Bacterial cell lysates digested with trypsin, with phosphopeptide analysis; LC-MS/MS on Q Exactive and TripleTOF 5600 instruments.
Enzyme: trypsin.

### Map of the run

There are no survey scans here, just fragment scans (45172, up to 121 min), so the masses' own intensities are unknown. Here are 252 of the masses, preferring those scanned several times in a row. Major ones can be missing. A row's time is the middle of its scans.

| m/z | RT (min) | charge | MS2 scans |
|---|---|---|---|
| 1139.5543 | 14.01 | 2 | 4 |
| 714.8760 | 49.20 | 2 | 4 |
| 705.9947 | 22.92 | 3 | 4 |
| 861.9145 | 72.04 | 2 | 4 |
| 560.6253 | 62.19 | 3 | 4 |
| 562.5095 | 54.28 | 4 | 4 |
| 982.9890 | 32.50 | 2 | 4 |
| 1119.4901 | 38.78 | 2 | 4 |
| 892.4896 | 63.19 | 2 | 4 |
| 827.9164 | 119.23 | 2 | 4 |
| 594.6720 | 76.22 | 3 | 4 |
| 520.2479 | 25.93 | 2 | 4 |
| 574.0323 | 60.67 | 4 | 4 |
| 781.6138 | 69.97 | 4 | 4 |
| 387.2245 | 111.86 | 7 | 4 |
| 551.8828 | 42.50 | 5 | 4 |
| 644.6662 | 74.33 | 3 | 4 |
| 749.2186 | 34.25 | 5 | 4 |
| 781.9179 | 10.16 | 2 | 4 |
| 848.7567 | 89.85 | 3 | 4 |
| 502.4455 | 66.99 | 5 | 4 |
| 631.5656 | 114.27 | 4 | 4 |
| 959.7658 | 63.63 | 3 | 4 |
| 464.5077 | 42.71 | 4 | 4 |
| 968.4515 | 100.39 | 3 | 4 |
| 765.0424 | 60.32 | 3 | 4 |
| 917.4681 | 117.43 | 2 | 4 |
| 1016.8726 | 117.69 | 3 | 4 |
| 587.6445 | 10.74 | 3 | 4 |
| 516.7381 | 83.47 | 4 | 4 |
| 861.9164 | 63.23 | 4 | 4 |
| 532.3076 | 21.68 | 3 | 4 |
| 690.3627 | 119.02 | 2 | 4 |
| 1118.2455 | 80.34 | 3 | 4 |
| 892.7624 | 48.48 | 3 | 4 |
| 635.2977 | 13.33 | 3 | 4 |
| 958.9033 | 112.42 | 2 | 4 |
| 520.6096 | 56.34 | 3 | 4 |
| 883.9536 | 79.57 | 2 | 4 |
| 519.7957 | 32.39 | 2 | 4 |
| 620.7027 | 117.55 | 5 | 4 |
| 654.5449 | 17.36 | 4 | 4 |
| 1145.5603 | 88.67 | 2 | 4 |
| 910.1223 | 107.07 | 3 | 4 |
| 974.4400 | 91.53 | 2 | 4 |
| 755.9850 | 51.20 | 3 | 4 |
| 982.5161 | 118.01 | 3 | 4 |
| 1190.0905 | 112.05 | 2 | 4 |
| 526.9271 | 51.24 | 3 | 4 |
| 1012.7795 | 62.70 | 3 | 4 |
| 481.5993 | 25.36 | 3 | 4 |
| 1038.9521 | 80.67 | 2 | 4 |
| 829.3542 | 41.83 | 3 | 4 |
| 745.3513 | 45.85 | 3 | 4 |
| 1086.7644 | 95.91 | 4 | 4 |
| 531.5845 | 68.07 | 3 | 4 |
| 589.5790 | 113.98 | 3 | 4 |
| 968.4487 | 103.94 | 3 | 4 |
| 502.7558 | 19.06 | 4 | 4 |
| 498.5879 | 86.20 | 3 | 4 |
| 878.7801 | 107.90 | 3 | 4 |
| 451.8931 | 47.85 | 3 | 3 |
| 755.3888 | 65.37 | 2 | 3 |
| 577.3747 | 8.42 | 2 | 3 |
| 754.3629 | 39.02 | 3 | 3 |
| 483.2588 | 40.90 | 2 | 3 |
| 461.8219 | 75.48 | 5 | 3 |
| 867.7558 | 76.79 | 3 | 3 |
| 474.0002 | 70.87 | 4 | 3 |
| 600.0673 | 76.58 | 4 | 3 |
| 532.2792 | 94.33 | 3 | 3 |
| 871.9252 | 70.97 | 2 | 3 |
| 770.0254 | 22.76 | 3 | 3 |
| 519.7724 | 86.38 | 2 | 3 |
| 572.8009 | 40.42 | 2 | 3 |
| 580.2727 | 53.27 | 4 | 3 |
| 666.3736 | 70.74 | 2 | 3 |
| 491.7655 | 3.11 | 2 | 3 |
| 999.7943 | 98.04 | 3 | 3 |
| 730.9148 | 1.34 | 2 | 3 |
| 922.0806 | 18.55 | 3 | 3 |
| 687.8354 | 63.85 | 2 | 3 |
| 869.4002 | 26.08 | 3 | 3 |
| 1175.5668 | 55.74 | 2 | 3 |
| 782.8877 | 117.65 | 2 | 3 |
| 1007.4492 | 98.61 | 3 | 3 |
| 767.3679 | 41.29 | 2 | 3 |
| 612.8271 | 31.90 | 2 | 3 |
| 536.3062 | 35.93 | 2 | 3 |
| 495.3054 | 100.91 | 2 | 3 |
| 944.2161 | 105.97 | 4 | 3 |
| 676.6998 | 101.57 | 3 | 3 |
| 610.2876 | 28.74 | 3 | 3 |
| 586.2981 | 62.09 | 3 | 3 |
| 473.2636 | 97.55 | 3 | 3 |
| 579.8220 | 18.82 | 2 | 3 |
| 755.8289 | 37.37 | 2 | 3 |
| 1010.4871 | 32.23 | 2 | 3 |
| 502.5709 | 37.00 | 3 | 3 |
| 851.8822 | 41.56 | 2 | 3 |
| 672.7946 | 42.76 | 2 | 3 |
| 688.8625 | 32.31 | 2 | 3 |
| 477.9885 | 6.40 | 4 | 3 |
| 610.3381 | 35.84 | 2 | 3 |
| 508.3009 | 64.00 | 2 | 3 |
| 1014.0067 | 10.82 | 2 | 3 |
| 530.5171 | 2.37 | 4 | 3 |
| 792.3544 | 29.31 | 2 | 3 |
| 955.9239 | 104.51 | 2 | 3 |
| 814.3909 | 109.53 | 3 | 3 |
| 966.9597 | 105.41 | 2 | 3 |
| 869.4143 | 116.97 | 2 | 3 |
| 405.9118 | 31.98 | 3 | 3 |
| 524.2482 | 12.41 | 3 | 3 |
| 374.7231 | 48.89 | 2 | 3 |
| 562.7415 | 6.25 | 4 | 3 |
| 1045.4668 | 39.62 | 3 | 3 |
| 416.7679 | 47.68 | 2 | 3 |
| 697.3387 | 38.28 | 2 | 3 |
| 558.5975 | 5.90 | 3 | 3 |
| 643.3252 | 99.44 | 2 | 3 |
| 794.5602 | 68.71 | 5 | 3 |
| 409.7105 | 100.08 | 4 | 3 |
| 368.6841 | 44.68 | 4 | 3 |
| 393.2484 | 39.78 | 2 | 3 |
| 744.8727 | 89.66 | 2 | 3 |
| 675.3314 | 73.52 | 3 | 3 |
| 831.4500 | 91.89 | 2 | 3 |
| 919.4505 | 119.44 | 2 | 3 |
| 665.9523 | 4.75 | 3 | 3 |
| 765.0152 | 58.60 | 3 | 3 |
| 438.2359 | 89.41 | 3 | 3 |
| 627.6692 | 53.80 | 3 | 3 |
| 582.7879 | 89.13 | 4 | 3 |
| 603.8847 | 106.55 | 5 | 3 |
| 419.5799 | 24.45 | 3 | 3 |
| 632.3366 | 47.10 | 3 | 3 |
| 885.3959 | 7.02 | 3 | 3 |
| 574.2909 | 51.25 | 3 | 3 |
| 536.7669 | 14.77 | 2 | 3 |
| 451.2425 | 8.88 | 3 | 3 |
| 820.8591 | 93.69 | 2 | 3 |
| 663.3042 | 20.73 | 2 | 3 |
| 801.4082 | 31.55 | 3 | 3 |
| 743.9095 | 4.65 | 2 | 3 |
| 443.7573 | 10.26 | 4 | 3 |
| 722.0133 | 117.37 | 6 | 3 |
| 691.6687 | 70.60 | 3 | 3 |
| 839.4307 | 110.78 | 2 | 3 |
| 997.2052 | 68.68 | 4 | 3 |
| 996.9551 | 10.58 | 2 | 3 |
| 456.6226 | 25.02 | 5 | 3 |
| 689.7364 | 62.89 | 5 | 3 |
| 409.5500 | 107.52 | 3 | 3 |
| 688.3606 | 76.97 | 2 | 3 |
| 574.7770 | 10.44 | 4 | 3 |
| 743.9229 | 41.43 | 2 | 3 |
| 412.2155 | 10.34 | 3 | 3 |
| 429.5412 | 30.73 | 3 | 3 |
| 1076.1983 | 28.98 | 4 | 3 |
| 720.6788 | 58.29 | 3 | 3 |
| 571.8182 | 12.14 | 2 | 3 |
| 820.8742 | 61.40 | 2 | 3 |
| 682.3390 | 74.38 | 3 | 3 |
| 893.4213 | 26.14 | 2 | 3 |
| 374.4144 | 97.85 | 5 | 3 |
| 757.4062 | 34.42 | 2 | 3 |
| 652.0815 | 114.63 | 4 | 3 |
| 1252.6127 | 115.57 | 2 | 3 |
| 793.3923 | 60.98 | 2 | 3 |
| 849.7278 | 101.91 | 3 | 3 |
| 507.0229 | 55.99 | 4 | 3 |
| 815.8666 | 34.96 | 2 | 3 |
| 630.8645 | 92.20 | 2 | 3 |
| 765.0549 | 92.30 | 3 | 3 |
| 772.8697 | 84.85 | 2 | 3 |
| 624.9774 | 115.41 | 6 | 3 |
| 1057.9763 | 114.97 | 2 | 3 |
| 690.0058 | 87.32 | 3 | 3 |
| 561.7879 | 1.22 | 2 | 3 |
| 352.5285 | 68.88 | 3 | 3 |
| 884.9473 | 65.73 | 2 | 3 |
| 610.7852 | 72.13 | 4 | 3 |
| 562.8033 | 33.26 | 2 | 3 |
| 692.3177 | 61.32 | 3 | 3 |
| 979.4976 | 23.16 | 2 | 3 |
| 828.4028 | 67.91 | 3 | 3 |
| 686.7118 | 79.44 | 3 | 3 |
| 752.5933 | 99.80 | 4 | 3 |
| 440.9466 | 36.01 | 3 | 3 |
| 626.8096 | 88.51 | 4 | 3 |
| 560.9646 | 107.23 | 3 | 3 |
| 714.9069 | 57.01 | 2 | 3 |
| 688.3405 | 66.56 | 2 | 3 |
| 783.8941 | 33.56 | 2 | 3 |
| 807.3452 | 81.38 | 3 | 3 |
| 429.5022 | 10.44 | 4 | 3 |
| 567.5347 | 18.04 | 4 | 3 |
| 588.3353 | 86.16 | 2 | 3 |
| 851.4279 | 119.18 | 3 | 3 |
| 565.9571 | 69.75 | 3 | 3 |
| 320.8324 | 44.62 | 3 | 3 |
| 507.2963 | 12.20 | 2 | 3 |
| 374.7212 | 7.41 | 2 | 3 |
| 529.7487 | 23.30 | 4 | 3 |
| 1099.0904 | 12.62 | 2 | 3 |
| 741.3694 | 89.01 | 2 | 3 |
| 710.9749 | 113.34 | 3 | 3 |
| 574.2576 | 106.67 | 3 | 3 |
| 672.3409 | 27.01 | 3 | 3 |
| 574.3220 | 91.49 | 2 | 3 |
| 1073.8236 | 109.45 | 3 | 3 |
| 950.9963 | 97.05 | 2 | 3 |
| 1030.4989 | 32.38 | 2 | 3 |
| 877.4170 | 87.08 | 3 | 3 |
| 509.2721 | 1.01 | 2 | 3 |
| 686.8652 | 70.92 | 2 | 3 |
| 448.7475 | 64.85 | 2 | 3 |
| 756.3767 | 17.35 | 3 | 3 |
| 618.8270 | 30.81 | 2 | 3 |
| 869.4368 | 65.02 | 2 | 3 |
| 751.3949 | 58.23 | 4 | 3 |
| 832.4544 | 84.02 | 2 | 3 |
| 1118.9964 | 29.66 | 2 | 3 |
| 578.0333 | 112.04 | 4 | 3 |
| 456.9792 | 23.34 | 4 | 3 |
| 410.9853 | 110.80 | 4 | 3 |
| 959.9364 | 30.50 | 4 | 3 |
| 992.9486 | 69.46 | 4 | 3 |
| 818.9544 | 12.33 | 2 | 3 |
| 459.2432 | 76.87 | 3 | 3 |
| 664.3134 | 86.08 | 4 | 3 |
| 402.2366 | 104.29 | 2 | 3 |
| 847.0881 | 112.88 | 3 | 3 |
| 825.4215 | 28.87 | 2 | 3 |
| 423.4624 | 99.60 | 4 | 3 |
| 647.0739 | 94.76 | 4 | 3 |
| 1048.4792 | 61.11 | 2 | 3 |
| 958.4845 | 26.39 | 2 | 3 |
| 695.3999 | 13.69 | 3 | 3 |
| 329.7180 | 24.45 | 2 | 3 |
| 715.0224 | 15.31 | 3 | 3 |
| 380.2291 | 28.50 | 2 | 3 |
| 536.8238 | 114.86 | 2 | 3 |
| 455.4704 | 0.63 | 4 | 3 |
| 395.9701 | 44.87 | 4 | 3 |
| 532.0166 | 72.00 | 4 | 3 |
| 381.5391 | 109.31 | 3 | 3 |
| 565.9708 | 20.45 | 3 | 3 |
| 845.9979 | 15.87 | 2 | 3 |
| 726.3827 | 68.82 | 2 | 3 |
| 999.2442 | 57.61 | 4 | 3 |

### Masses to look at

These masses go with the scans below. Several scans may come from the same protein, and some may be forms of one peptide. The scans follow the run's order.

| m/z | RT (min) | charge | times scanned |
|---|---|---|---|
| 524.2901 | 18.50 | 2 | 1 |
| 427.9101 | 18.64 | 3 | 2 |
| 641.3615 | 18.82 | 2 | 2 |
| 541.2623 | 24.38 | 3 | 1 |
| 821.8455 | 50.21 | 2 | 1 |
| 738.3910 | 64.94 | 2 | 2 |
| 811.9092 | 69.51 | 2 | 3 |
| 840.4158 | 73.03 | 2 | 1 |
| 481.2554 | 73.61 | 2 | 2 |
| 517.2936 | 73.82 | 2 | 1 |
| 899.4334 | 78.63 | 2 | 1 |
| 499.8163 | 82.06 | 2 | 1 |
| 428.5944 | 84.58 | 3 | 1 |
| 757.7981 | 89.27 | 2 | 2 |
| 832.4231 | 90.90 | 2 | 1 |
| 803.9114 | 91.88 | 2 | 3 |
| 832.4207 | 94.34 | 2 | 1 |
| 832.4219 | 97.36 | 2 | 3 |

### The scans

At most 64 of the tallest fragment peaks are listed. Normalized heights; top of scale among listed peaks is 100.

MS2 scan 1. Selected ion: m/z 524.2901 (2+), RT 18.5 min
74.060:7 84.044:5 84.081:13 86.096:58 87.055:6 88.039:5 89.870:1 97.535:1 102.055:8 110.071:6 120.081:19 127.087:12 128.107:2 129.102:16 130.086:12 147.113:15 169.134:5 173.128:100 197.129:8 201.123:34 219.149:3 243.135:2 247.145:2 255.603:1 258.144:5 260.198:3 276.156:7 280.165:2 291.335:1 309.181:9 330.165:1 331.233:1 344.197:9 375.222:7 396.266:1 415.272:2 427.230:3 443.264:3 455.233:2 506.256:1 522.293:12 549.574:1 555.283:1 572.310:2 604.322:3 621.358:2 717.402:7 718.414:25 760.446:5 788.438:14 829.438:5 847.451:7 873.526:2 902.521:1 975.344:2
Peptide: SLEPVFVEK [99%]
Source protein: DUF3972 domain-containing protein (EGM89_06840, A0AB74KKQ4)
Peaks accounted for:
74.060 7 ?
84.044 5 immonium E-H2O
84.081 13 immonium K-NH3
86.096 58 immonium L/I
87.055 6 ?
88.039 5 ?
89.870 1 ?
97.535 1 ?
102.055 8 immonium E
110.071 6 ?
120.081 19 immonium F
127.087 12 ?
128.107 2 ?
129.102 16 y1-H2O
130.086 12 y1-NH3
147.113 15 y1
169.134 5 internal PV-CO
173.128 100 a2
197.129 8 internal PV
201.123 34 b2
219.149 3 internal VF-CO
243.135 2 internal LE
247.145 2 internal VF
255.603 1 ?
258.144 5 y2-H2O
260.198 3 ?
276.156 7 y2
280.165 2 ?
291.335 1 ?
309.181 9 ?
330.165 1 b3
331.233 1 ?
344.197 9 internal PVF
375.222 7 y3
396.266 1 ?
415.272 2 ?
427.230 3 ?
443.264 3 internal PVFV
455.233 2 ?
506.256 1 ?
522.293 12 y4
549.574 1 ?
555.283 1 ?
572.310 2 internal PVFVE
604.322 3 ?
621.358 2 y5
717.402 7 ?
718.414 25 y6
760.446 5 ?
788.438 14 ?
829.438 5 y7-H2O
847.451 7 y7
873.526 2 ?
902.521 1 ?
975.344 2 ?

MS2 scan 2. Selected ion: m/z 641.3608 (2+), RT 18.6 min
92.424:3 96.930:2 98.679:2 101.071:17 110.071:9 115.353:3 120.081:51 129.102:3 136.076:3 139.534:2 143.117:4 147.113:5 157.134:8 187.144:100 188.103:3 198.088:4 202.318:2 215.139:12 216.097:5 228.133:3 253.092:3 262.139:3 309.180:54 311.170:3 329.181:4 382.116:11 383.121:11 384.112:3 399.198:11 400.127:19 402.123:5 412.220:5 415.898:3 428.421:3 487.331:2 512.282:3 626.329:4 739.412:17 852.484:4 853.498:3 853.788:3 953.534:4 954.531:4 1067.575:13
Peptide: TINTILNLHDK [99%]
Source protein: DUF3972 domain-containing protein (EGM89_06840, A0AB74KKQ4)
Peaks accounted for:
92.424 3 ?
96.930 2 ?
98.679 2 ?
101.071 17 ?
110.071 9 immonium H
115.353 3 ?
120.081 51 ?
129.102 3 y1-H2O
136.076 3 ?
139.534 2 ?
143.117 4 ?
147.113 5 y1
157.134 8 ?
187.144 100 a2
188.103 3 internal NT-CO
198.088 4 internal NT-H2O
202.318 2 ?
215.139 12 b2
216.097 5 internal NT
228.133 3 internal IN
253.092 3 internal HD
262.139 3 y2
309.180 54 ?
311.170 3 b3-H2O
329.181 4 b3
382.116 11 ?
383.121 11 ?
384.112 3 ?
399.198 11 y3
400.127 19 ?
402.123 5 ?
412.220 5 b4-H2O
415.898 3 ?
428.421 3 ?
487.331 2 ?
512.282 3 y4
626.329 4 y5
739.412 17 y6
852.484 4 ?
853.498 3 ?
853.788 3 ?
953.534 4 y8
954.531 4 y8+i
1067.575 13 y9

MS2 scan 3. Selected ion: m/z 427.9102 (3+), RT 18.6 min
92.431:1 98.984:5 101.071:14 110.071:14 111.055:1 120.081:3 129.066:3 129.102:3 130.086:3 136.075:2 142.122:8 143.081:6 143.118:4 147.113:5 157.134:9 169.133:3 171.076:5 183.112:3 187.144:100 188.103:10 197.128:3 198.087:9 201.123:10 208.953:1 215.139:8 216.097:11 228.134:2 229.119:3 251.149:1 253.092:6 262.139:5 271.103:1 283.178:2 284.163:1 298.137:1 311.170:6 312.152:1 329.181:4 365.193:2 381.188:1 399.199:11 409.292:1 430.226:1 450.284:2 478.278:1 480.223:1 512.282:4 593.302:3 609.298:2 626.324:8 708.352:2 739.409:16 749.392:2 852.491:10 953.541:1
Same neutral mass as scan 2, at another charge and at about the same time. The peaks in common include scan 2's b3, y1, y2, y3, y4, y5, y6 and y8.
Peptide: TINTILNLHDK [99%]
Source protein: DUF3972 domain-containing protein (EGM89_06840, A0AB74KKQ4)
Peaks accounted for:
92.431 1 ?
98.984 5 ?
101.071 14 ?
110.071 14 immonium H
111.055 1 ?
120.081 3 ?
129.066 3 ?
129.102 3 y1-H2O
130.086 3 y1-NH3
136.075 2 ?
142.122 8 ?
143.081 6 ?
143.118 4 ?
147.113 5 y1
157.134 9 ?
169.133 3 ?
171.076 5 ?
183.112 3 ?
187.144 100 a2
188.103 10 internal NT-CO
197.128 3 b2-H2O
198.087 9 internal NT-H2O
201.123 10 ?
208.953 1 ?
215.139 8 b2
216.097 11 internal NT
228.134 2 internal IN
229.119 3 ?
251.149 1 internal LH
253.092 6 internal HD
262.139 5 y2
271.103 1 ?
283.178 2 ?
284.163 1 ?
298.137 1 ?
311.170 6 b3-H2O
312.152 1 b3-NH3
329.181 4 b3
365.193 2 internal NLH
381.188 1 y3-H2O
399.199 11 y3
409.292 1 ?
430.226 1 b4
450.284 2 ?
478.278 1 internal LNLH
480.223 1 internal NLHD
512.282 4 y4
593.302 3 ?
609.298 2 y5-NH3
626.324 8 y5
708.352 2 ?
739.409 16 y6
749.392 2 ?
852.491 10 y7
953.541 1 y8

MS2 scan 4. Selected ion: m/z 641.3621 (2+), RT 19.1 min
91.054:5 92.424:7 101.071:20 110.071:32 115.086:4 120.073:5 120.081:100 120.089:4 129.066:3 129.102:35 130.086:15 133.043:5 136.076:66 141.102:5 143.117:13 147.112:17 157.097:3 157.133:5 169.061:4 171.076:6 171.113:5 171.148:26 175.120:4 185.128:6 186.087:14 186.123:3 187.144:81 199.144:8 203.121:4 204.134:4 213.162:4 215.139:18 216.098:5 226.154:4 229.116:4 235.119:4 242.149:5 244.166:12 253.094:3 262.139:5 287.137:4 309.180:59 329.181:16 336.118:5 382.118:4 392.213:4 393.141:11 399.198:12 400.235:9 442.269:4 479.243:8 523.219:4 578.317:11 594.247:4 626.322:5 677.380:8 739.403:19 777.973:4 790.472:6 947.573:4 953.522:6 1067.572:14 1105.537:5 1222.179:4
The same neutral mass as scan 3, in a different charge state and at about the same time. Shared peaks include scan 3's b2, b3, y1, y2, y3, y5 and y6.
Peptide: TINTILNLHDK [98%]
Source protein: DUF3972 domain-containing protein (EGM89_06840, A0AB74KKQ4)
Peaks accounted for:
91.054 5 ?
92.424 7 ?
101.071 20 ?
110.071 32 immonium H
115.086 4 ?
120.073 5 ?
120.081 100 ?
120.089 4 ?
129.066 3 ?
129.102 35 y1-H2O
130.086 15 y1-NH3
133.043 5 ?
136.076 66 ?
141.102 5 ?
143.117 13 ?
147.112 17 y1
157.097 3 ?
157.133 5 ?
169.061 4 ?
171.076 6 ?
171.113 5 ?
171.148 26 ?
175.120 4 ?
185.128 6 ?
186.087 14 ?
186.123 3 ?
187.144 81 a2
199.144 8 ?
203.121 4 ?
204.134 4 ?
213.162 4 ?
215.139 18 b2
216.098 5 ?
226.154 4 ?
229.116 4 ?
235.119 4 ?
242.149 5 ?
244.166 12 ?
253.094 3 ?
262.139 5 y2
287.137 4 ?
309.180 59 ?
329.181 16 b3
336.118 5 ?
382.118 4 ?
392.213 4 ?
393.141 11 ?
399.198 12 y3
400.235 9 ?
442.269 4 ?
479.243 8 ?
523.219 4 ?
578.317 11 ?
594.247 4 ?
626.322 5 y5
677.380 8 ?
739.403 19 y6
777.973 4 ?
790.472 6 ?
947.573 4 ?
953.522 6 ?
1067.572 14 y9
1105.537 5 ?
1222.179 4 ?

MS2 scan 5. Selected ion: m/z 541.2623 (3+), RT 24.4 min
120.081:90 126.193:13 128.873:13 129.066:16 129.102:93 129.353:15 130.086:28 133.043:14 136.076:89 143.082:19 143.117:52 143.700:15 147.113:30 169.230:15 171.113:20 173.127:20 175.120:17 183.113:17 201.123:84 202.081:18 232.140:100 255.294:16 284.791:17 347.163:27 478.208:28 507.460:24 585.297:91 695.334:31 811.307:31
Peptide: KVENNLISMDMN[Deamidated]GR [90%]
Source protein: DUF3972 domain-containing protein (EGM89_06840, A0AB74KKQ4)
Peaks accounted for:
120.081 90 ?
126.193 13 ?
128.873 13 ?
129.066 16 ?
129.102 93 ?
129.353 15 ?
130.086 28 ?
133.043 14 ?
136.076 89 ?
143.082 19 ?
143.117 52 ?
143.700 15 ?
147.113 30 ?
169.230 15 ?
171.113 20 ?
173.127 20 ?
175.120 17 y1
183.113 17 ?
201.123 84 ?
202.081 18 ?
232.140 100 y2
255.294 16 ?
284.791 17 ?
347.163 27 y3
478.208 28 y4
507.460 24 ?
585.297 91 b5
695.334 31 ?
811.307 31 y7

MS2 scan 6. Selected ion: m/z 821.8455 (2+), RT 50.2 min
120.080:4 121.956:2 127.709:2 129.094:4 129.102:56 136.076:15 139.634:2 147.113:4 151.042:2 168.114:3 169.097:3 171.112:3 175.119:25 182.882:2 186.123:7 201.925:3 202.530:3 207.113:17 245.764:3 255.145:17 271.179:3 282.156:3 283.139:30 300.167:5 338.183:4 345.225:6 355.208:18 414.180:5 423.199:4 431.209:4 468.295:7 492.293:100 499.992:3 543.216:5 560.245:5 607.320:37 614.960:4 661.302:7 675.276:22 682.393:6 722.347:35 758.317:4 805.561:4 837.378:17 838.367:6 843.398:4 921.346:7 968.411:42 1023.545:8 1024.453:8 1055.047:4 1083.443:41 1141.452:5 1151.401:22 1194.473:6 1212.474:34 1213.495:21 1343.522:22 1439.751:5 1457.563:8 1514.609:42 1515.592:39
Peptide: KGNMEDMDDDFGLR [99%]
Source protein: DUF1104 domain-containing protein (F7218_05370, A0A7K1P0Q4)
Peaks accounted for:
120.080 4 immonium F
121.956 2 ?
127.709 2 ?
129.094 4 ?
129.102 56 ?
136.076 15 ?
139.634 2 ?
147.113 4 ?
151.042 2 ?
168.114 3 b2-H2O
169.097 3 b2-NH3
171.112 3 internal GL
175.119 25 y1
182.882 2 ?
186.123 7 b2
201.925 3 ?
202.530 3 ?
207.113 17 ?
245.764 3 ?
255.145 17 ?
271.179 3 y2-NH3
282.156 3 b3-H2O
283.139 30 b3-NH3
300.167 5 b3
338.183 4 ?
345.225 6 y3
355.208 18 ?
414.180 5 b4-NH3
423.199 4 ?
431.209 4 b4
468.295 7 ?
492.293 100 y4
499.992 3 ?
543.216 5 b5-NH3
560.245 5 b5
607.320 37 y5
614.960 4 ?
661.302 7 ?
675.276 22 b6
682.393 6 ?
722.347 35 y6
758.317 4 ?
805.561 4 ?
837.378 17 y7
838.367 6 ?
843.398 4 ?
921.346 7 b8
968.411 42 y8
1023.545 8 ?
1024.453 8 ?
1055.047 4 ?
1083.443 41 y9
1141.452 5 ?
1151.401 22 b10
1194.473 6 y10-H2O
1212.474 34 y10
1213.495 21 ?
1343.522 22 y11
1439.751 5 ?
1457.563 8 y12
1514.609 42 y13
1515.592 39 ?

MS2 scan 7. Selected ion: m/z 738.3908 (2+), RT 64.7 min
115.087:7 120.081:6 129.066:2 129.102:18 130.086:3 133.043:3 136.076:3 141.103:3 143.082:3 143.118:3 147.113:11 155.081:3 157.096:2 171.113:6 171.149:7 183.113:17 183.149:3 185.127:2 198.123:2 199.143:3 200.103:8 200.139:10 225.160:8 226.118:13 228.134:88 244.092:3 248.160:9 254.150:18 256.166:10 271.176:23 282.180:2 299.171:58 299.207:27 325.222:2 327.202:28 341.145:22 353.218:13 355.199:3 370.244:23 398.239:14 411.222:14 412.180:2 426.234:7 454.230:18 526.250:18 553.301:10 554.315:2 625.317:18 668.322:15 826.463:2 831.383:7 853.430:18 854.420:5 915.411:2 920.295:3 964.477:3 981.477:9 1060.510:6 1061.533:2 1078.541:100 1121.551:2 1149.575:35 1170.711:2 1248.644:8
Peptide: AGVVAPQDIVDYTK [99%]
Source protein: DUF1104 domain-containing protein (F7218_05370, A0A7K1P0Q4)
Peaks accounted for:
115.087 7 ?
120.081 6 ?
129.066 2 b2
129.102 18 y1-H2O
130.086 3 y1-NH3
133.043 3 ?
136.076 3 immonium Y
141.103 3 ?
143.082 3 ?
143.118 3 internal VA-CO
147.113 11 y1
155.081 3 ?
157.096 2 internal GV
171.113 6 internal VA
171.149 7 internal VV-CO
183.113 17 ?
183.149 3 ?
185.127 2 ?
198.123 2 internal PQ-CO
199.143 3 internal VV
200.103 8 ?
200.139 10 a3
225.160 8 ?
226.118 13 internal PQ
228.134 88 b3
244.092 3 internal QD
248.160 9 y2
254.150 18 ?
256.166 10 internal GVV
271.176 23 ?
282.180 2 ?
299.171 58 ?
299.207 27 a4
325.222 2 ?
327.202 28 b4
341.145 22 internal PQD
353.218 13 ?
355.199 3 ?
370.244 23 a5
398.239 14 b5
411.222 14 y3
412.180 2 internal APQD
426.234 7 ?
454.230 18 internal PQDI
526.250 18 y4
553.301 10 internal PQDIV
554.315 2 ?
625.317 18 y5
668.322 15 internal PQDIVD
826.463 2 ?
831.383 7 ?
853.430 18 y7
854.420 5 ?
915.411 2 ?
920.295 3 ?
964.477 3 ?
981.477 9 ?
1060.510 6 ?
1061.533 2 ?
1078.541 100 y9
1121.551 2 ?
1149.575 35 y10
1170.711 2 ?
1248.644 8 y11

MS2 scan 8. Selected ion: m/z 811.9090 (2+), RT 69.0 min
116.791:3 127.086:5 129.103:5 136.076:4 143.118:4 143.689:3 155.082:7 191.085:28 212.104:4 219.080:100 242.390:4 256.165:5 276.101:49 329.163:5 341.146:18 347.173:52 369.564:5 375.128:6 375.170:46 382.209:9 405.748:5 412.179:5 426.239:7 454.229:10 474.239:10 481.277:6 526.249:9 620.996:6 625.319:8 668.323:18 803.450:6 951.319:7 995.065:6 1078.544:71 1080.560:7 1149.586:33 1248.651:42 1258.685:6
Relative to scan 7, the neutral mass is about 147.04 Da heavier. The peaks in common include that scan's y4, y5, y9, y10 and y11. Moved by the same mass: that scan's b2 to 276.101 (b3 here), b3 to 375.170 (b4 here), b4 to 474.239 (b5 here).
Peptide: M[Oxidation]AGVVAPQDIVDYTK [99%]
Source protein: DUF1104 domain-containing protein (F7218_05370, A0A7K1P0Q4)
Peaks accounted for:
116.791 3 ?
127.086 5 ?
129.103 5 y1-H2O
136.076 4 immonium Y
143.118 4 ?
143.689 3 ?
155.082 7 b2-CH4SO
191.085 28 a2
212.104 4 b3-CH4SO
219.080 100 b2
242.390 4 ?
256.165 5 internal GVV
276.101 49 b3
329.163 5 ?
341.146 18 internal PQD
347.173 52 a4
369.564 5 ?
375.128 6 ?
375.170 46 b4
382.209 9 ?
405.748 5 ?
412.179 5 ?
426.239 7 ?
454.229 10 internal PQDI
474.239 10 b5
481.277 6 b6-CH4SO
526.249 9 y4
620.996 6 ?
625.319 8 y5
668.323 18 internal PQDIVD
803.450 6 ?
951.319 7 ?
995.065 6 ?
1078.544 71 y9
1080.560 7 ?
1149.586 33 y10
1248.651 42 y11
1258.685 6 ?

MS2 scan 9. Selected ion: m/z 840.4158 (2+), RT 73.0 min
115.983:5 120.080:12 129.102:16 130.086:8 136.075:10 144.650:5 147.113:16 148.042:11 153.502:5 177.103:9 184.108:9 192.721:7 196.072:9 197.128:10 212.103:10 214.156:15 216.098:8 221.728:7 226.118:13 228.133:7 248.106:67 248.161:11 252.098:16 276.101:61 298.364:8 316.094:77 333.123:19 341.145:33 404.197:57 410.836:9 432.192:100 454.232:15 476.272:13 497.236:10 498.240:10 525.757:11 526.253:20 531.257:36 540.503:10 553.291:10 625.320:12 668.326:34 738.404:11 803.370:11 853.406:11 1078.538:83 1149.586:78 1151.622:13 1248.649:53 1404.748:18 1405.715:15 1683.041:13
Compared with scan 8, the neutral mass is about 57.01 Da heavier. The peaks in common include that scan's y4, y5, y9, y10 and y11. Moved by the same mass: scan 8's b2 to 276.101, b3 to 333.123, b4 to 432.192, b5 to 531.257.
Peptide: [Carbamidomethyl]-M[Oxidation]AGVVAPQDIVDYTK [65%]; alternatively other [35%]
Source protein: DUF1104 domain-containing protein (F7218_05370, A0A7K1P0Q4), if the peptide is right
Peaks accounted for:
115.983 5 ?
120.080 12 ?
129.102 16 y1-H2O
130.086 8 y1-NH3
136.075 10 immonium Y
144.650 5 ?
147.113 16 y1
148.042 11 ?
153.502 5 ?
177.103 9 ?
184.108 9 ?
192.721 7 ?
196.072 9 ?
197.128 10 ?
212.103 10 b2-CH4SO
214.156 15 ?
216.098 8 ?
221.728 7 ?
226.118 13 internal PQ
228.133 7 internal AGV
248.106 67 a2
248.161 11 y2
252.098 16 ?
276.101 61 b2
298.364 8 ?
316.094 77 ?
333.123 19 b3
341.145 33 internal PQD
404.197 57 a4
410.836 9 ?
432.192 100 b4
454.232 15 internal PQDI
476.272 13 ?
497.236 10 ?
498.240 10 ?
525.757 11 ?
526.253 20 y4
531.257 36 b5
540.503 10 ?
553.291 10 ?
625.320 12 y5
668.326 34 internal PQDIVD
738.404 11 y6
803.370 11 ?
853.406 11 ?
1078.538 83 y9
1149.586 78 y10
1151.622 13 ?
1248.649 53 y11
1404.748 18 y13
1405.715 15 ?
1683.041 13 ?

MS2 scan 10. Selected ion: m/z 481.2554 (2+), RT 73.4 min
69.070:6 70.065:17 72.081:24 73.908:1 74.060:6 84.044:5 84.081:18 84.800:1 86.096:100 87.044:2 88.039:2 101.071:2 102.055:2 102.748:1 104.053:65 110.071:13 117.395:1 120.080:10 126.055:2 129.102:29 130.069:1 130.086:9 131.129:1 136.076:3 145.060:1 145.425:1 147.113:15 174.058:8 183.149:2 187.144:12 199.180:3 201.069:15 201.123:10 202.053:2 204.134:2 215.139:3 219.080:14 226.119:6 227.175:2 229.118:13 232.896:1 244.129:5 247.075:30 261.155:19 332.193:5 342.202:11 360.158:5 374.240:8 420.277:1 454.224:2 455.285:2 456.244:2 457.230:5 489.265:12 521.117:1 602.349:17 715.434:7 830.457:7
Peptide: MDILDLNK [99%]
Source protein: DUF3972 domain-containing protein (EGM89_06840, A0AB74KKQ4)
Peaks accounted for:
69.070 6 ?
70.065 17 ?
72.081 24 ?
73.908 1 ?
74.060 6 ?
84.044 5 ?
84.081 18 immonium K-NH3
84.800 1 ?
86.096 100 immonium L/I
87.044 2 ?
88.039 2 immonium D
101.071 2 ?
102.055 2 ?
102.748 1 ?
104.053 65 immonium M
110.071 13 ?
117.395 1 ?
120.080 10 ?
126.055 2 ?
129.102 29 y1-H2O
130.069 1 ?
130.086 9 y1-NH3
131.129 1 ?
136.076 3 ?
145.060 1 ?
145.425 1 ?
147.113 15 y1
174.058 8 ?
183.149 2 ?
187.144 12 ?
199.180 3 internal IL-CO
201.069 15 ?
201.123 10 internal DI-CO
202.053 2 ?
204.134 2 ?
215.139 3 ?
219.080 14 a2
226.119 6 ?
227.175 2 internal IL
229.118 13 internal DI
232.896 1 ?
244.129 5 y2-NH3
247.075 30 b2
261.155 19 y2
332.193 5 ?
342.202 11 internal DIL
360.158 5 b3
374.240 8 y3
420.277 1 ?
454.224 2 ?
455.285 2 internal ILDL
456.244 2 internal LDLN
457.230 5 internal DILD
489.265 12 y4
521.117 1 ?
602.349 17 y5
715.434 7 y6
830.457 7 y7

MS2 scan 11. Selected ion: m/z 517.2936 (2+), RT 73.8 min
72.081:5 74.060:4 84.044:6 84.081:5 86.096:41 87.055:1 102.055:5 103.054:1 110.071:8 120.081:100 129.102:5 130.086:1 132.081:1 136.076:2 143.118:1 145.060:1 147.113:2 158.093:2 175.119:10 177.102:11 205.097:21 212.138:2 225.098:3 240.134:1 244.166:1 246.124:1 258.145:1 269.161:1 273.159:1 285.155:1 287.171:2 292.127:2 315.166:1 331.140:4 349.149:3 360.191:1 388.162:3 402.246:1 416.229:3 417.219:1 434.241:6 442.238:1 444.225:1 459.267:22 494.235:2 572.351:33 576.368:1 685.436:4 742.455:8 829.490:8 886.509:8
Peptide: FGSGILGNLR [99%]
Source protein: Dentin sialophosphopreproprotein (F7218_01960, A0A7K1NZ44)
Peaks accounted for:
72.081 5 ?
74.060 4 ?
84.044 6 ?
84.081 5 ?
86.096 41 immonium L/I
87.055 1 immonium N
102.055 5 ?
103.054 1 ?
110.071 8 ?
120.081 100 immonium F
129.102 5 ?
130.086 1 ?
132.081 1 ?
136.076 2 ?
143.118 1 ?
145.060 1 internal GS
147.113 2 ?
158.093 2 y1-NH3
175.119 10 y1
177.102 11 a2
205.097 21 b2
212.138 2 ?
225.098 3 ?
240.134 1 internal SGI-H2O
244.166 1 ?
246.124 1 ?
258.145 1 internal SGI
269.161 1 ?
273.159 1 ?
285.155 1 internal LGN
287.171 2 ?
292.127 2 b3
315.166 1 internal GSGI
331.140 4 b4-H2O
349.149 3 b4
360.191 1 ?
388.162 3 ?
402.246 1 y3
416.229 3 ?
417.219 1 ?
434.241 6 ?
442.238 1 y4-NH3
444.225 1 b5-H2O
459.267 22 y4
494.235 2 ?
572.351 33 y5
576.368 1 ?
685.436 4 y6
742.455 8 y7
829.490 8 y8
886.509 8 y9

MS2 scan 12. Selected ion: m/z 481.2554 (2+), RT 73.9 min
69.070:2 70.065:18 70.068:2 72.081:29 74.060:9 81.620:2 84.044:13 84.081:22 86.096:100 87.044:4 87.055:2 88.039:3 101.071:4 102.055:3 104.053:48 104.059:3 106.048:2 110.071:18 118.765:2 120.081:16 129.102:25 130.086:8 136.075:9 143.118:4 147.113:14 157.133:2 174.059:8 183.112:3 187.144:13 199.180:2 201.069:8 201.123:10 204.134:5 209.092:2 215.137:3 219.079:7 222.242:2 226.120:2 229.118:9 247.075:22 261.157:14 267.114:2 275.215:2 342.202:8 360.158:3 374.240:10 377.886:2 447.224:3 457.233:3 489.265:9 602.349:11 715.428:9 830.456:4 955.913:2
The same precursor as scan 10. Recurring here: scan 10's b3, y1, y2, y3, y4, y5, y6 and y7.
Peptide: MDILDLNK [99%]
Source protein: DUF3972 domain-containing protein (EGM89_06840, A0AB74KKQ4)
Peaks accounted for:
69.070 2 ?
70.065 18 ?
70.068 2 ?
72.081 29 ?
74.060 9 ?
81.620 2 ?
84.044 13 ?
84.081 22 immonium K-NH3
86.096 100 immonium L/I
87.044 4 ?
87.055 2 immonium N
88.039 3 immonium D
101.071 4 ?
102.055 3 ?
104.053 48 immonium M
104.059 3 ?
106.048 2 ?
110.071 18 ?
118.765 2 ?
120.081 16 ?
129.102 25 y1-H2O
130.086 8 y1-NH3
136.075 9 ?
143.118 4 ?
147.113 14 y1
157.133 2 ?
174.059 8 ?
183.112 3 ?
187.144 13 ?
199.180 2 ?
201.069 8 ?
201.123 10 internal DI-CO
204.134 5 ?
209.092 2 ?
215.137 3 ?
219.079 7 a2
222.242 2 ?
226.120 2 ?
229.118 9 internal DI
247.075 22 b2
261.157 14 y2
267.114 2 ?
275.215 2 ?
342.202 8 internal DIL
360.158 3 b3
374.240 10 y3
377.886 2 ?
447.224 3 ?
457.233 3 ?
489.265 9 y4
602.349 11 y5
715.428 9 y6
830.456 4 y7
955.913 2 ?

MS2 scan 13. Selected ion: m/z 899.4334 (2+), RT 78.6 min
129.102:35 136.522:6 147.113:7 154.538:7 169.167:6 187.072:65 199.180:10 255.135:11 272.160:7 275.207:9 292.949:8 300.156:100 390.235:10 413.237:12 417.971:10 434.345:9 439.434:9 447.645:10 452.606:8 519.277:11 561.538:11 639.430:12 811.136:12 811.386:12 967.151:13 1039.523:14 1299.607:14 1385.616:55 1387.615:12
Peptide: DALISMQEVYEEDKK [99%]
Source protein: DUF3972 domain-containing protein (EGM89_06840, A0AB74KKQ4)
Peaks accounted for:
129.102 35 y1-H2O
136.522 6 ?
147.113 7 y1
154.538 7 ?
169.167 6 ?
187.072 65 b2
199.180 10 ?
255.135 11 ?
272.160 7 a3
275.207 9 y2
292.949 8 ?
300.156 100 b3
390.235 10 y3
413.237 12 b4
417.971 10 ?
434.345 9 ?
439.434 9 ?
447.645 10 ?
452.606 8 ?
519.277 11 y4
561.538 11 ?
639.430 12 ?
811.136 12 ?
811.386 12 y6
967.151 13 ?
1039.523 14 ?
1299.607 14 ?
1385.616 55 y11
1387.615 12 ?

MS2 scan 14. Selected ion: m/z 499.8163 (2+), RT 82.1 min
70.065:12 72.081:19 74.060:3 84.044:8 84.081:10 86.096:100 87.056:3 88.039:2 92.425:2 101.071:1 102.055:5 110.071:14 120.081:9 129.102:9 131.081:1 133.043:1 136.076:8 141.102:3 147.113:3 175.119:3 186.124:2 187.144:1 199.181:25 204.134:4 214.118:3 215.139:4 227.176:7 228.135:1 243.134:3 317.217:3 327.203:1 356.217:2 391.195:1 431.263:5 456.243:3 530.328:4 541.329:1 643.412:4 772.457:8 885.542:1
Peptide: ILELVNLGK [50%]; alternatively ILELVNIGK [50%]
Source protein: DUF3972 domain-containing protein (EGM89_06840, A0AB74KKQ4)
Fragments explained for the first candidate:
70.065 12 ?
72.081 19 immonium V
74.060 3 ?
84.044 8 immonium E-H2O
84.081 10 immonium K-NH3
86.096 100 immonium L/I
87.056 3 immonium N
88.039 2 ?
92.425 2 ?
101.071 1 ?
102.055 5 immonium E
110.071 14 ?
120.081 9 ?
129.102 9 y1-H2O
131.081 1 ?
133.043 1 ?
136.076 8 ?
141.102 3 ?
147.113 3 y1
175.119 3 ?
186.124 2 y2-H2O
187.144 1 ?
199.181 25 a2
204.134 4 y2
214.118 3 internal VN
215.139 4 internal LE-CO
227.176 7 b2
228.135 1 internal NL
243.134 3 internal LE
317.217 3 y3
327.203 1 internal LVN
356.217 2 b3
391.195 1 ?
431.263 5 y4
456.243 3 internal ELVN
530.328 4 y5
541.329 1 ?
643.412 4 y6
772.457 8 y7
885.542 1 y8

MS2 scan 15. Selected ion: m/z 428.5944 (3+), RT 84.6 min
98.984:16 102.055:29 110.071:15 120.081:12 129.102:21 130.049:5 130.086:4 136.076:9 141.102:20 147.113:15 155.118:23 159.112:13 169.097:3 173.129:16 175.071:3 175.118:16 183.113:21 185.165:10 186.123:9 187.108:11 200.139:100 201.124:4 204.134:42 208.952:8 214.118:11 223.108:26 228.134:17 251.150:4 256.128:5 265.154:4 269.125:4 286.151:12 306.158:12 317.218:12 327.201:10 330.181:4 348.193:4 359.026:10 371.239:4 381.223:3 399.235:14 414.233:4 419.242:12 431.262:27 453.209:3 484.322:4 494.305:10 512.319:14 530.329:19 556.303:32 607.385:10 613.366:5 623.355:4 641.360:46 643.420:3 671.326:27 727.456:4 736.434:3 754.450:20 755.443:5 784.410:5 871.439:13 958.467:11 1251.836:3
Peptide: ERILELVNLGK [50%]; alternatively ERILELVNIGK [50%]
Source protein: DUF3972 domain-containing protein (EGM89_06840, A0AB74KKQ4)
Fragments explained for the first candidate:
98.984 16 ?
102.055 29 a1
110.071 15 ?
120.081 12 ?
129.102 21 y1-H2O
130.049 5 ?
130.086 4 y1-NH3
136.076 9 ?
141.102 20 ?
147.113 15 y1
155.118 23 ?
159.112 13 y3^2
169.097 3 ?
173.129 16 ?
175.071 3 ?
175.118 16 ?
183.113 21 ?
185.165 10 ?
186.123 9 y2-H2O
187.108 11 y2-NH3
200.139 100 ?
201.124 4 ?
204.134 42 y2
208.952 8 ?
214.118 11 ?
223.108 26 ?
228.134 17 ?
251.150 4 ?
256.128 5 ?
265.154 4 ?
269.125 4 b2-NH3
286.151 12 b2
306.158 12 ?
317.218 12 y3
327.201 10 ?
330.181 4 ?
348.193 4 ?
359.026 10 ?
371.239 4 a3
381.223 3 b3-H2O
399.235 14 b3
414.233 4 y4-NH3
419.242 12 ?
431.262 27 y4
453.209 3 ?
484.322 4 a4
494.305 10 b4-H2O
512.319 14 b4
530.329 19 y5
556.303 32 ?
607.385 10 ?
613.366 5 a5
623.355 4 b5-H2O
641.360 46 b5
643.420 3 y6
671.326 27 ?
727.456 4 ?
736.434 3 b6-H2O
754.450 20 b6
755.443 5 ?
784.410 5 ?
871.439 13 ?
958.467 11 ?
1251.836 3 ?
Likely interfering peptide: NIVSSIDHIMR, charge 3, m/z 428.90; its peaks: y1 175.118, b2 228.134, y2 306.158, b3 327.201, y3 419.242, y4 556.303, y5 671.326, y6 784.410, y7 871.439

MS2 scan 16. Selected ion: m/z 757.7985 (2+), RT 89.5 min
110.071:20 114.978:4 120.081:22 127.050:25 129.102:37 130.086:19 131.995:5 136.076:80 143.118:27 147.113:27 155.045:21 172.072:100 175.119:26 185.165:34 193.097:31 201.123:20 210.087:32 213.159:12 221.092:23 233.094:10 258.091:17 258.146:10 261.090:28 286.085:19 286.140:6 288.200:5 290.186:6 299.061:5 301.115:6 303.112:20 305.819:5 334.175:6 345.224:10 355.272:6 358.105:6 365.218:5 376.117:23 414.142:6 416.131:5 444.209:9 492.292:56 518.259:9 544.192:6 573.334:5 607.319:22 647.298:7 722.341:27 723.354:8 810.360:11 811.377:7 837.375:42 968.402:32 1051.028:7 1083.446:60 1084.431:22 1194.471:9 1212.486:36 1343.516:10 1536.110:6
Against scan 6, this peptide measures about 128.09 Da lighter. The peaks in common include that scan's y3, y4, y5, y6, y7, y9, y10 and y11. Moved by the same mass: that scan's b3 to 172.072 (b2 here), b4 to 303.112 (b3 here).
Peptide: GNMEDMDDDFGLR [99%]
Source protein: DUF1104 domain-containing protein (F7218_05370, A0A7K1P0Q4)
Peaks accounted for:
110.071 20 ?
114.978 4 ?
120.081 22 immonium F
127.050 25 ?
129.102 37 ?
130.086 19 ?
131.995 5 ?
136.076 80 ?
143.118 27 ?
147.113 27 ?
155.045 21 b2-NH3
172.072 100 b2
175.119 26 y1
185.165 34 ?
193.097 31 ?
201.123 20 ?
210.087 32 ?
213.159 12 ?
221.092 23 ?
233.094 10 internal ME-CO
258.091 17 ?
258.146 10 ?
261.090 28 internal ME
286.085 19 b3-NH3
286.140 6 ?
288.200 5 y2
290.186 6 ?
299.061 5 ?
301.115 6 ?
303.112 20 b3
305.819 5 ?
334.175 6 ?
345.224 10 y3
355.272 6 ?
358.105 6 internal MED-H2O
365.218 5 ?
376.117 23 internal MED
414.142 6 b4-H2O
416.131 5 ?
444.209 9 ?
492.292 56 y4
518.259 9 ?
544.192 6 ?
573.334 5 ?
607.319 22 y5
647.298 7 ?
722.341 27 y6
723.354 8 ?
810.360 11 ?
811.377 7 ?
837.375 42 y7
968.402 32 ?
1051.028 7 ?
1083.446 60 y9
1084.431 22 ?
1194.471 9 y10-H2O
1212.486 36 y10
1343.516 10 y11
1536.110 6 ?

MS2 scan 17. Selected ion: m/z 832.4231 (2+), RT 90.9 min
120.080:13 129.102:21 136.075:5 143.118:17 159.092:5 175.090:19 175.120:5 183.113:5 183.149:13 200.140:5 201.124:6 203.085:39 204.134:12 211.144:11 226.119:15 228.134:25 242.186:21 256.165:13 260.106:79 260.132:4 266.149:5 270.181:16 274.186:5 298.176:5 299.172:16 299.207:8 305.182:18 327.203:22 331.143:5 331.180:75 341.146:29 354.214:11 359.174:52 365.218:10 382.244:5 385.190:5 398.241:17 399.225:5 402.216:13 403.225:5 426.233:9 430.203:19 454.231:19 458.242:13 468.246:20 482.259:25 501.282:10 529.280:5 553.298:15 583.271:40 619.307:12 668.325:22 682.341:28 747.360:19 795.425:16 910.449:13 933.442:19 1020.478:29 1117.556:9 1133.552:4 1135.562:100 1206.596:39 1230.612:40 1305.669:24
Peptide: unassigned

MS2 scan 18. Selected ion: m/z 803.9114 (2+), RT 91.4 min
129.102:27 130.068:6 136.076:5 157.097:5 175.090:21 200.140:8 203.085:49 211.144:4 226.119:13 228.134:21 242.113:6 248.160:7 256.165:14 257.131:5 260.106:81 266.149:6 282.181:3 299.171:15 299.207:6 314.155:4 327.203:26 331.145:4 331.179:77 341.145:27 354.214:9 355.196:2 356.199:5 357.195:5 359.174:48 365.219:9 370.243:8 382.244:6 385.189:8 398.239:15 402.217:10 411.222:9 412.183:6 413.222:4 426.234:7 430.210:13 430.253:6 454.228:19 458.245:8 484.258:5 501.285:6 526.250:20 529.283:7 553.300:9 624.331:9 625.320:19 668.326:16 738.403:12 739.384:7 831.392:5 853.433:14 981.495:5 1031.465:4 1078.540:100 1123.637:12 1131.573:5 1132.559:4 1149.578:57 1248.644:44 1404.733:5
Relative to scan 8, this peptide measures about 16.00 Da lighter. The peaks in common include that scan's y4, y5, y9, y10 and y11. Moved by the same mass: that scan's b2 to 203.085, b3 to 260.106, b4 to 359.174, b5 to 458.245.
Peptide: MAGVVAPQDIVDYTK [99%]
Source protein: DUF1104 domain-containing protein (F7218_05370, A0A7K1P0Q4)
Peaks accounted for:
129.102 27 y1-H2O
130.068 6 ?
136.076 5 immonium Y
157.097 5 internal GV
175.090 21 a2
200.140 8 ?
203.085 49 b2
211.144 4 ?
226.119 13 internal PQ
228.134 21 internal AGV
242.113 6 ?
248.160 7 y2
256.165 14 internal GVV
257.131 5 ?
260.106 81 b3
266.149 6 ?
282.181 3 ?
299.171 15 ?
299.207 6 ?
314.155 4 ?
327.203 26 internal AGVV
331.145 4 ?
331.179 77 a4
341.145 27 internal PQD
354.214 9 ?
355.196 2 ?
356.199 5 ?
357.195 5 ?
359.174 48 b4
365.219 9 ?
370.243 8 ?
382.244 6 ?
385.189 8 ?
398.239 15 ?
402.217 10 ?
411.222 9 y3
412.183 6 internal APQD
413.222 4 ?
426.234 7 ?
430.210 13 ?
430.253 6 ?
454.228 19 internal PQDI
458.245 8 b5
484.258 5 ?
501.285 6 a6
526.250 20 y4
529.283 7 b6
553.300 9 internal PQDIV
624.331 9 ?
625.320 19 y5
668.326 16 internal PQDIVD
738.403 12 y6
739.384 7 ?
831.392 5 ?
853.433 14 y7
981.495 5 y8
1031.465 4 ?
1078.540 100 y9
1123.637 12 ?
1131.573 5 y10-H2O
1132.559 4 y10-NH3
1149.578 57 y10
1248.644 44 y11
1404.733 5 y13

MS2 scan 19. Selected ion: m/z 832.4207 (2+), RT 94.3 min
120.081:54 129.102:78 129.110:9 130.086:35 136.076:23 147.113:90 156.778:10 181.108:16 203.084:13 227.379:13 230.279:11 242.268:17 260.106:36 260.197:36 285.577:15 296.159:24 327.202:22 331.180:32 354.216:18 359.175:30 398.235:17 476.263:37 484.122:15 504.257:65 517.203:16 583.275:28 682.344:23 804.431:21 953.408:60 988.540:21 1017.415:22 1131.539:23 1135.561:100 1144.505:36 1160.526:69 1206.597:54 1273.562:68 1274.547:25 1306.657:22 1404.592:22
Compared with scan 18, the neutral mass is about 57.02 Da heavier. The peaks in common include scan 18's b2, b3 and b4. Shifted by that mass: scan 18's y4 to 583.275, y5 to 682.344, y9 to 1135.561, y10 to 1206.597.
Peptide: MAGVVAPQDIVD[Carbamidomethyl]YTK [70%]; alternatively other [30%]
Source protein: DUF1104 domain-containing protein (F7218_05370, A0A7K1P0Q4), if the peptide is right
Peaks accounted for:
120.081 54 ?
129.102 78 y1-H2O
129.110 9 ?
130.086 35 y1-NH3
136.076 23 immonium Y
147.113 90 y1
156.778 10 ?
181.108 16 ?
203.084 13 b2
227.379 13 ?
230.279 11 ?
242.268 17 ?
260.106 36 b3
260.197 36 ?
285.577 15 ?
296.159 24 ?
327.202 22 internal AGVV
331.180 32 a4
354.216 18 ?
359.175 30 b4
398.235 17 ?
476.263 37 ?
484.122 15 ?
504.257 65 ?
517.203 16 ?
583.275 28 y4
682.344 23 y5
804.431 21 ?
953.408 60 ?
988.540 21 ?
1017.415 22 ?
1131.539 23 ?
1135.561 100 y9
1144.505 36 ?
1160.526 69 ?
1206.597 54 y10
1273.562 68 ?
1274.547 25 ?
1306.657 22 ?
1404.592 22 ?

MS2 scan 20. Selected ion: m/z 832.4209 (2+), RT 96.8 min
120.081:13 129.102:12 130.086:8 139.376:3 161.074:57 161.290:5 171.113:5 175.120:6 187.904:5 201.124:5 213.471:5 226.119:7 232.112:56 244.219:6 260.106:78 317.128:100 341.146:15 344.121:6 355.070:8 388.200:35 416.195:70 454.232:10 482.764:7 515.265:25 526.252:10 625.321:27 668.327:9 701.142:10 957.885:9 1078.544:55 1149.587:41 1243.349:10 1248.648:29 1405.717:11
Compared with scan 18, the neutral mass is about 57.02 Da heavier. The peaks in common include scan 18's y4, y5, y9, y10 and y11. Shifted by that mass: scan 18's b2 to 260.106, b3 to 317.128, b4 to 416.195, b5 to 515.265.
Peptide: [Carbamidomethyl]-MAGVVAPQDIVDYTK [65%]; alternatively M[Carbamidomethyl]AGVVAPQDIVDYTK [5%]; alternatively other [30%]
Source protein: DUF1104 domain-containing protein (F7218_05370, A0A7K1P0Q4), if the peptide is right
Fragments explained for the first candidate:
120.081 13 ?
129.102 12 y1-H2O
130.086 8 y1-NH3
139.376 3 ?
161.074 57 a1
161.290 5 ?
171.113 5 internal VA
175.120 6 ?
187.904 5 ?
201.124 5 ?
213.471 5 ?
226.119 7 internal PQ
232.112 56 a2
244.219 6 ?
260.106 78 b2
317.128 100 b3
341.146 15 internal PQD
344.121 6 ?
355.070 8 ?
388.200 35 a4
416.195 70 b4
454.232 10 internal PQDI
482.764 7 ?
515.265 25 b5
526.252 10 y4
625.321 27 y5
668.327 9 internal PQDIVD
701.142 10 ?
957.885 9 ?
1078.544 55 y9
1149.587 41 y10
1243.349 10 ?
1248.648 29 y11
1405.717 11 ?

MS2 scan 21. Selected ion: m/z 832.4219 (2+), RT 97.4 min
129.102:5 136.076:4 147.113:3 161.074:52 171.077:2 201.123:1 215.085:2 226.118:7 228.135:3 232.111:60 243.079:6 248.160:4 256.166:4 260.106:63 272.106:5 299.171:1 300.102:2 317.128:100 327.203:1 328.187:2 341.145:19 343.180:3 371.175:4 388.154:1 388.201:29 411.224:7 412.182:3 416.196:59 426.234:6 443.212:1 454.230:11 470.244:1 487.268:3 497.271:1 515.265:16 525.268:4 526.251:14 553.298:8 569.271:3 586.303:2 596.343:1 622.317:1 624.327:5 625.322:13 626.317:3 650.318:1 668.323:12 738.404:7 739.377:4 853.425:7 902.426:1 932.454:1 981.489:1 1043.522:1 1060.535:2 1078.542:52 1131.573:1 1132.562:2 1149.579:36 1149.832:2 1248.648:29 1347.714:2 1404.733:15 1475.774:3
Compared with scan 18, this peptide measures about 57.02 Da heavier. Shared peaks include that scan's y5, y6, y7, y8, y9, y10, y11 and y13. Shifted by that mass: that scan's b2 to 260.106, b3 to 317.128, b4 to 416.196, b5 to 515.265, b6 to 586.303.
Peptide: [Carbamidomethyl]-MAGVVAPQDIVDYTK [65%]; alternatively M[Carbamidomethyl]AGVVAPQDIVDYTK [20%]
Source protein: DUF1104 domain-containing protein (F7218_05370, A0A7K1P0Q4)
Fragments explained for the first candidate:
129.102 5 y1-H2O
136.076 4 immonium Y
147.113 3 y1
161.074 52 a1
171.077 2 ?
201.123 1 ?
215.085 2 ?
226.118 7 internal PQ
228.135 3 internal AGV
232.111 60 a2
243.079 6 ?
248.160 4 y2
256.166 4 internal GVV
260.106 63 b2
272.106 5 ?
299.171 1 ?
300.102 2 ?
317.128 100 b3
327.203 1 internal AGVV
328.187 2 internal DIV
341.145 19 internal PQD
343.180 3 ?
371.175 4 ?
388.154 1 ?
388.201 29 a4
411.224 7 y3
412.182 3 internal APQD
416.196 59 b4
426.234 6 ?
443.212 1 internal DIVD
454.230 11 internal PQDI
470.244 1 ?
487.268 3 a5
497.271 1 ?
515.265 16 b5
525.268 4 ?
526.251 14 y4
553.298 8 internal PQDIV
569.271 3 ?
586.303 2 b6
596.343 1 ?
622.317 1 ?
624.327 5 ?
625.322 13 y5
626.317 3 ?
650.318 1 ?
668.323 12 internal PQDIVD
738.404 7 y6
739.377 4 ?
853.425 7 y7
902.426 1 ?
932.454 1 ?
981.489 1 y8
1043.522 1 ?
1060.535 2 y9-H2O
1078.542 52 y9
1131.573 1 y10-H2O
1132.562 2 y10-NH3
1149.579 36 y10
1149.832 2 ?
1248.648 29 y11
1347.714 2 y12
1404.733 15 y13
1475.774 3 y14

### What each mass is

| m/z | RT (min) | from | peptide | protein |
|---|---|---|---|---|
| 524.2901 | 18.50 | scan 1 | SLEPVFVEK | DUF3972 domain-containing protein (A0AB74KKQ4) |
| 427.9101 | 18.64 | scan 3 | TINTILNLHDK | DUF3972 domain-containing protein (A0AB74KKQ4) |
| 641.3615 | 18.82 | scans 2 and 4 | TINTILNLHDK | DUF3972 domain-containing protein (A0AB74KKQ4) |
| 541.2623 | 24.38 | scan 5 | KVENNLISMDMN[Deamidated]GR | DUF3972 domain-containing protein (A0AB74KKQ4) |
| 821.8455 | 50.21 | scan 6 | KGNMEDMDDDFGLR | DUF1104 domain-containing protein (A0A7K1P0Q4) |
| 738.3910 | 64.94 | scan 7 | AGVVAPQDIVDYTK | DUF1104 domain-containing protein (A0A7K1P0Q4) |
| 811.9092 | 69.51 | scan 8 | M[Oxidation]AGVVAPQDIVDYTK | DUF1104 domain-containing protein (A0A7K1P0Q4) |
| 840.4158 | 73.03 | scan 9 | [Carbamidomethyl]-M[Oxidation]AGVVAPQDIVDYTK (uncertain) | DUF1104 domain-containing protein (A0A7K1P0Q4), if the peptide is right |
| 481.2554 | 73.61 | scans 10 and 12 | MDILDLNK | DUF3972 domain-containing protein (A0AB74KKQ4) |
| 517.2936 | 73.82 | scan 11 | FGSGILGNLR | Dentin sialophosphopreproprotein (A0A7K1NZ44) |
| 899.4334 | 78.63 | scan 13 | DALISMQEVYEEDKK | DUF3972 domain-containing protein (A0AB74KKQ4) |
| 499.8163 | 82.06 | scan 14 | ILELVNLGK (I or L uncertain) | DUF3972 domain-containing protein (A0AB74KKQ4) |
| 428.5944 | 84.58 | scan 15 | ERILELVNLGK (I or L uncertain) | DUF3972 domain-containing protein (A0AB74KKQ4) |
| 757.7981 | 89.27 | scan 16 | GNMEDMDDDFGLR | DUF1104 domain-containing protein (A0A7K1P0Q4) |
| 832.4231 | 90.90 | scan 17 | unlabelled | - |
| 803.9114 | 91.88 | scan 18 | MAGVVAPQDIVDYTK | DUF1104 domain-containing protein (A0A7K1P0Q4) |
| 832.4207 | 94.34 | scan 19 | MAGVVAPQDIVD[Carbamidomethyl]YTK (uncertain) | DUF1104 domain-containing protein (A0A7K1P0Q4), if the peptide is right |
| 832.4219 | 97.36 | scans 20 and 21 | [Carbamidomethyl]-MAGVVAPQDIVDYTK (uncertain) | DUF1104 domain-containing protein (A0A7K1P0Q4), if the peptide is right |

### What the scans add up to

- Scans 1, 2, 3, 4, 5, 10, 12, 13, 14 and 15: 7 peptides of DUF3972 domain-containing protein (EGM89_06840, A0AB74KKQ4). These scans cover residues 1-8, 55-65, 89-122 and 143-157 of its 196 residues.
- Scans 6, 7, 8, 16, 18 and 21: 4 peptides of DUF1104 domain-containing protein (F7218_05370, A0A7K1P0Q4). These scans cover residues 34-48 and 98-111 of its 156 residues. Scans 9, 19 and 20 may belong here too.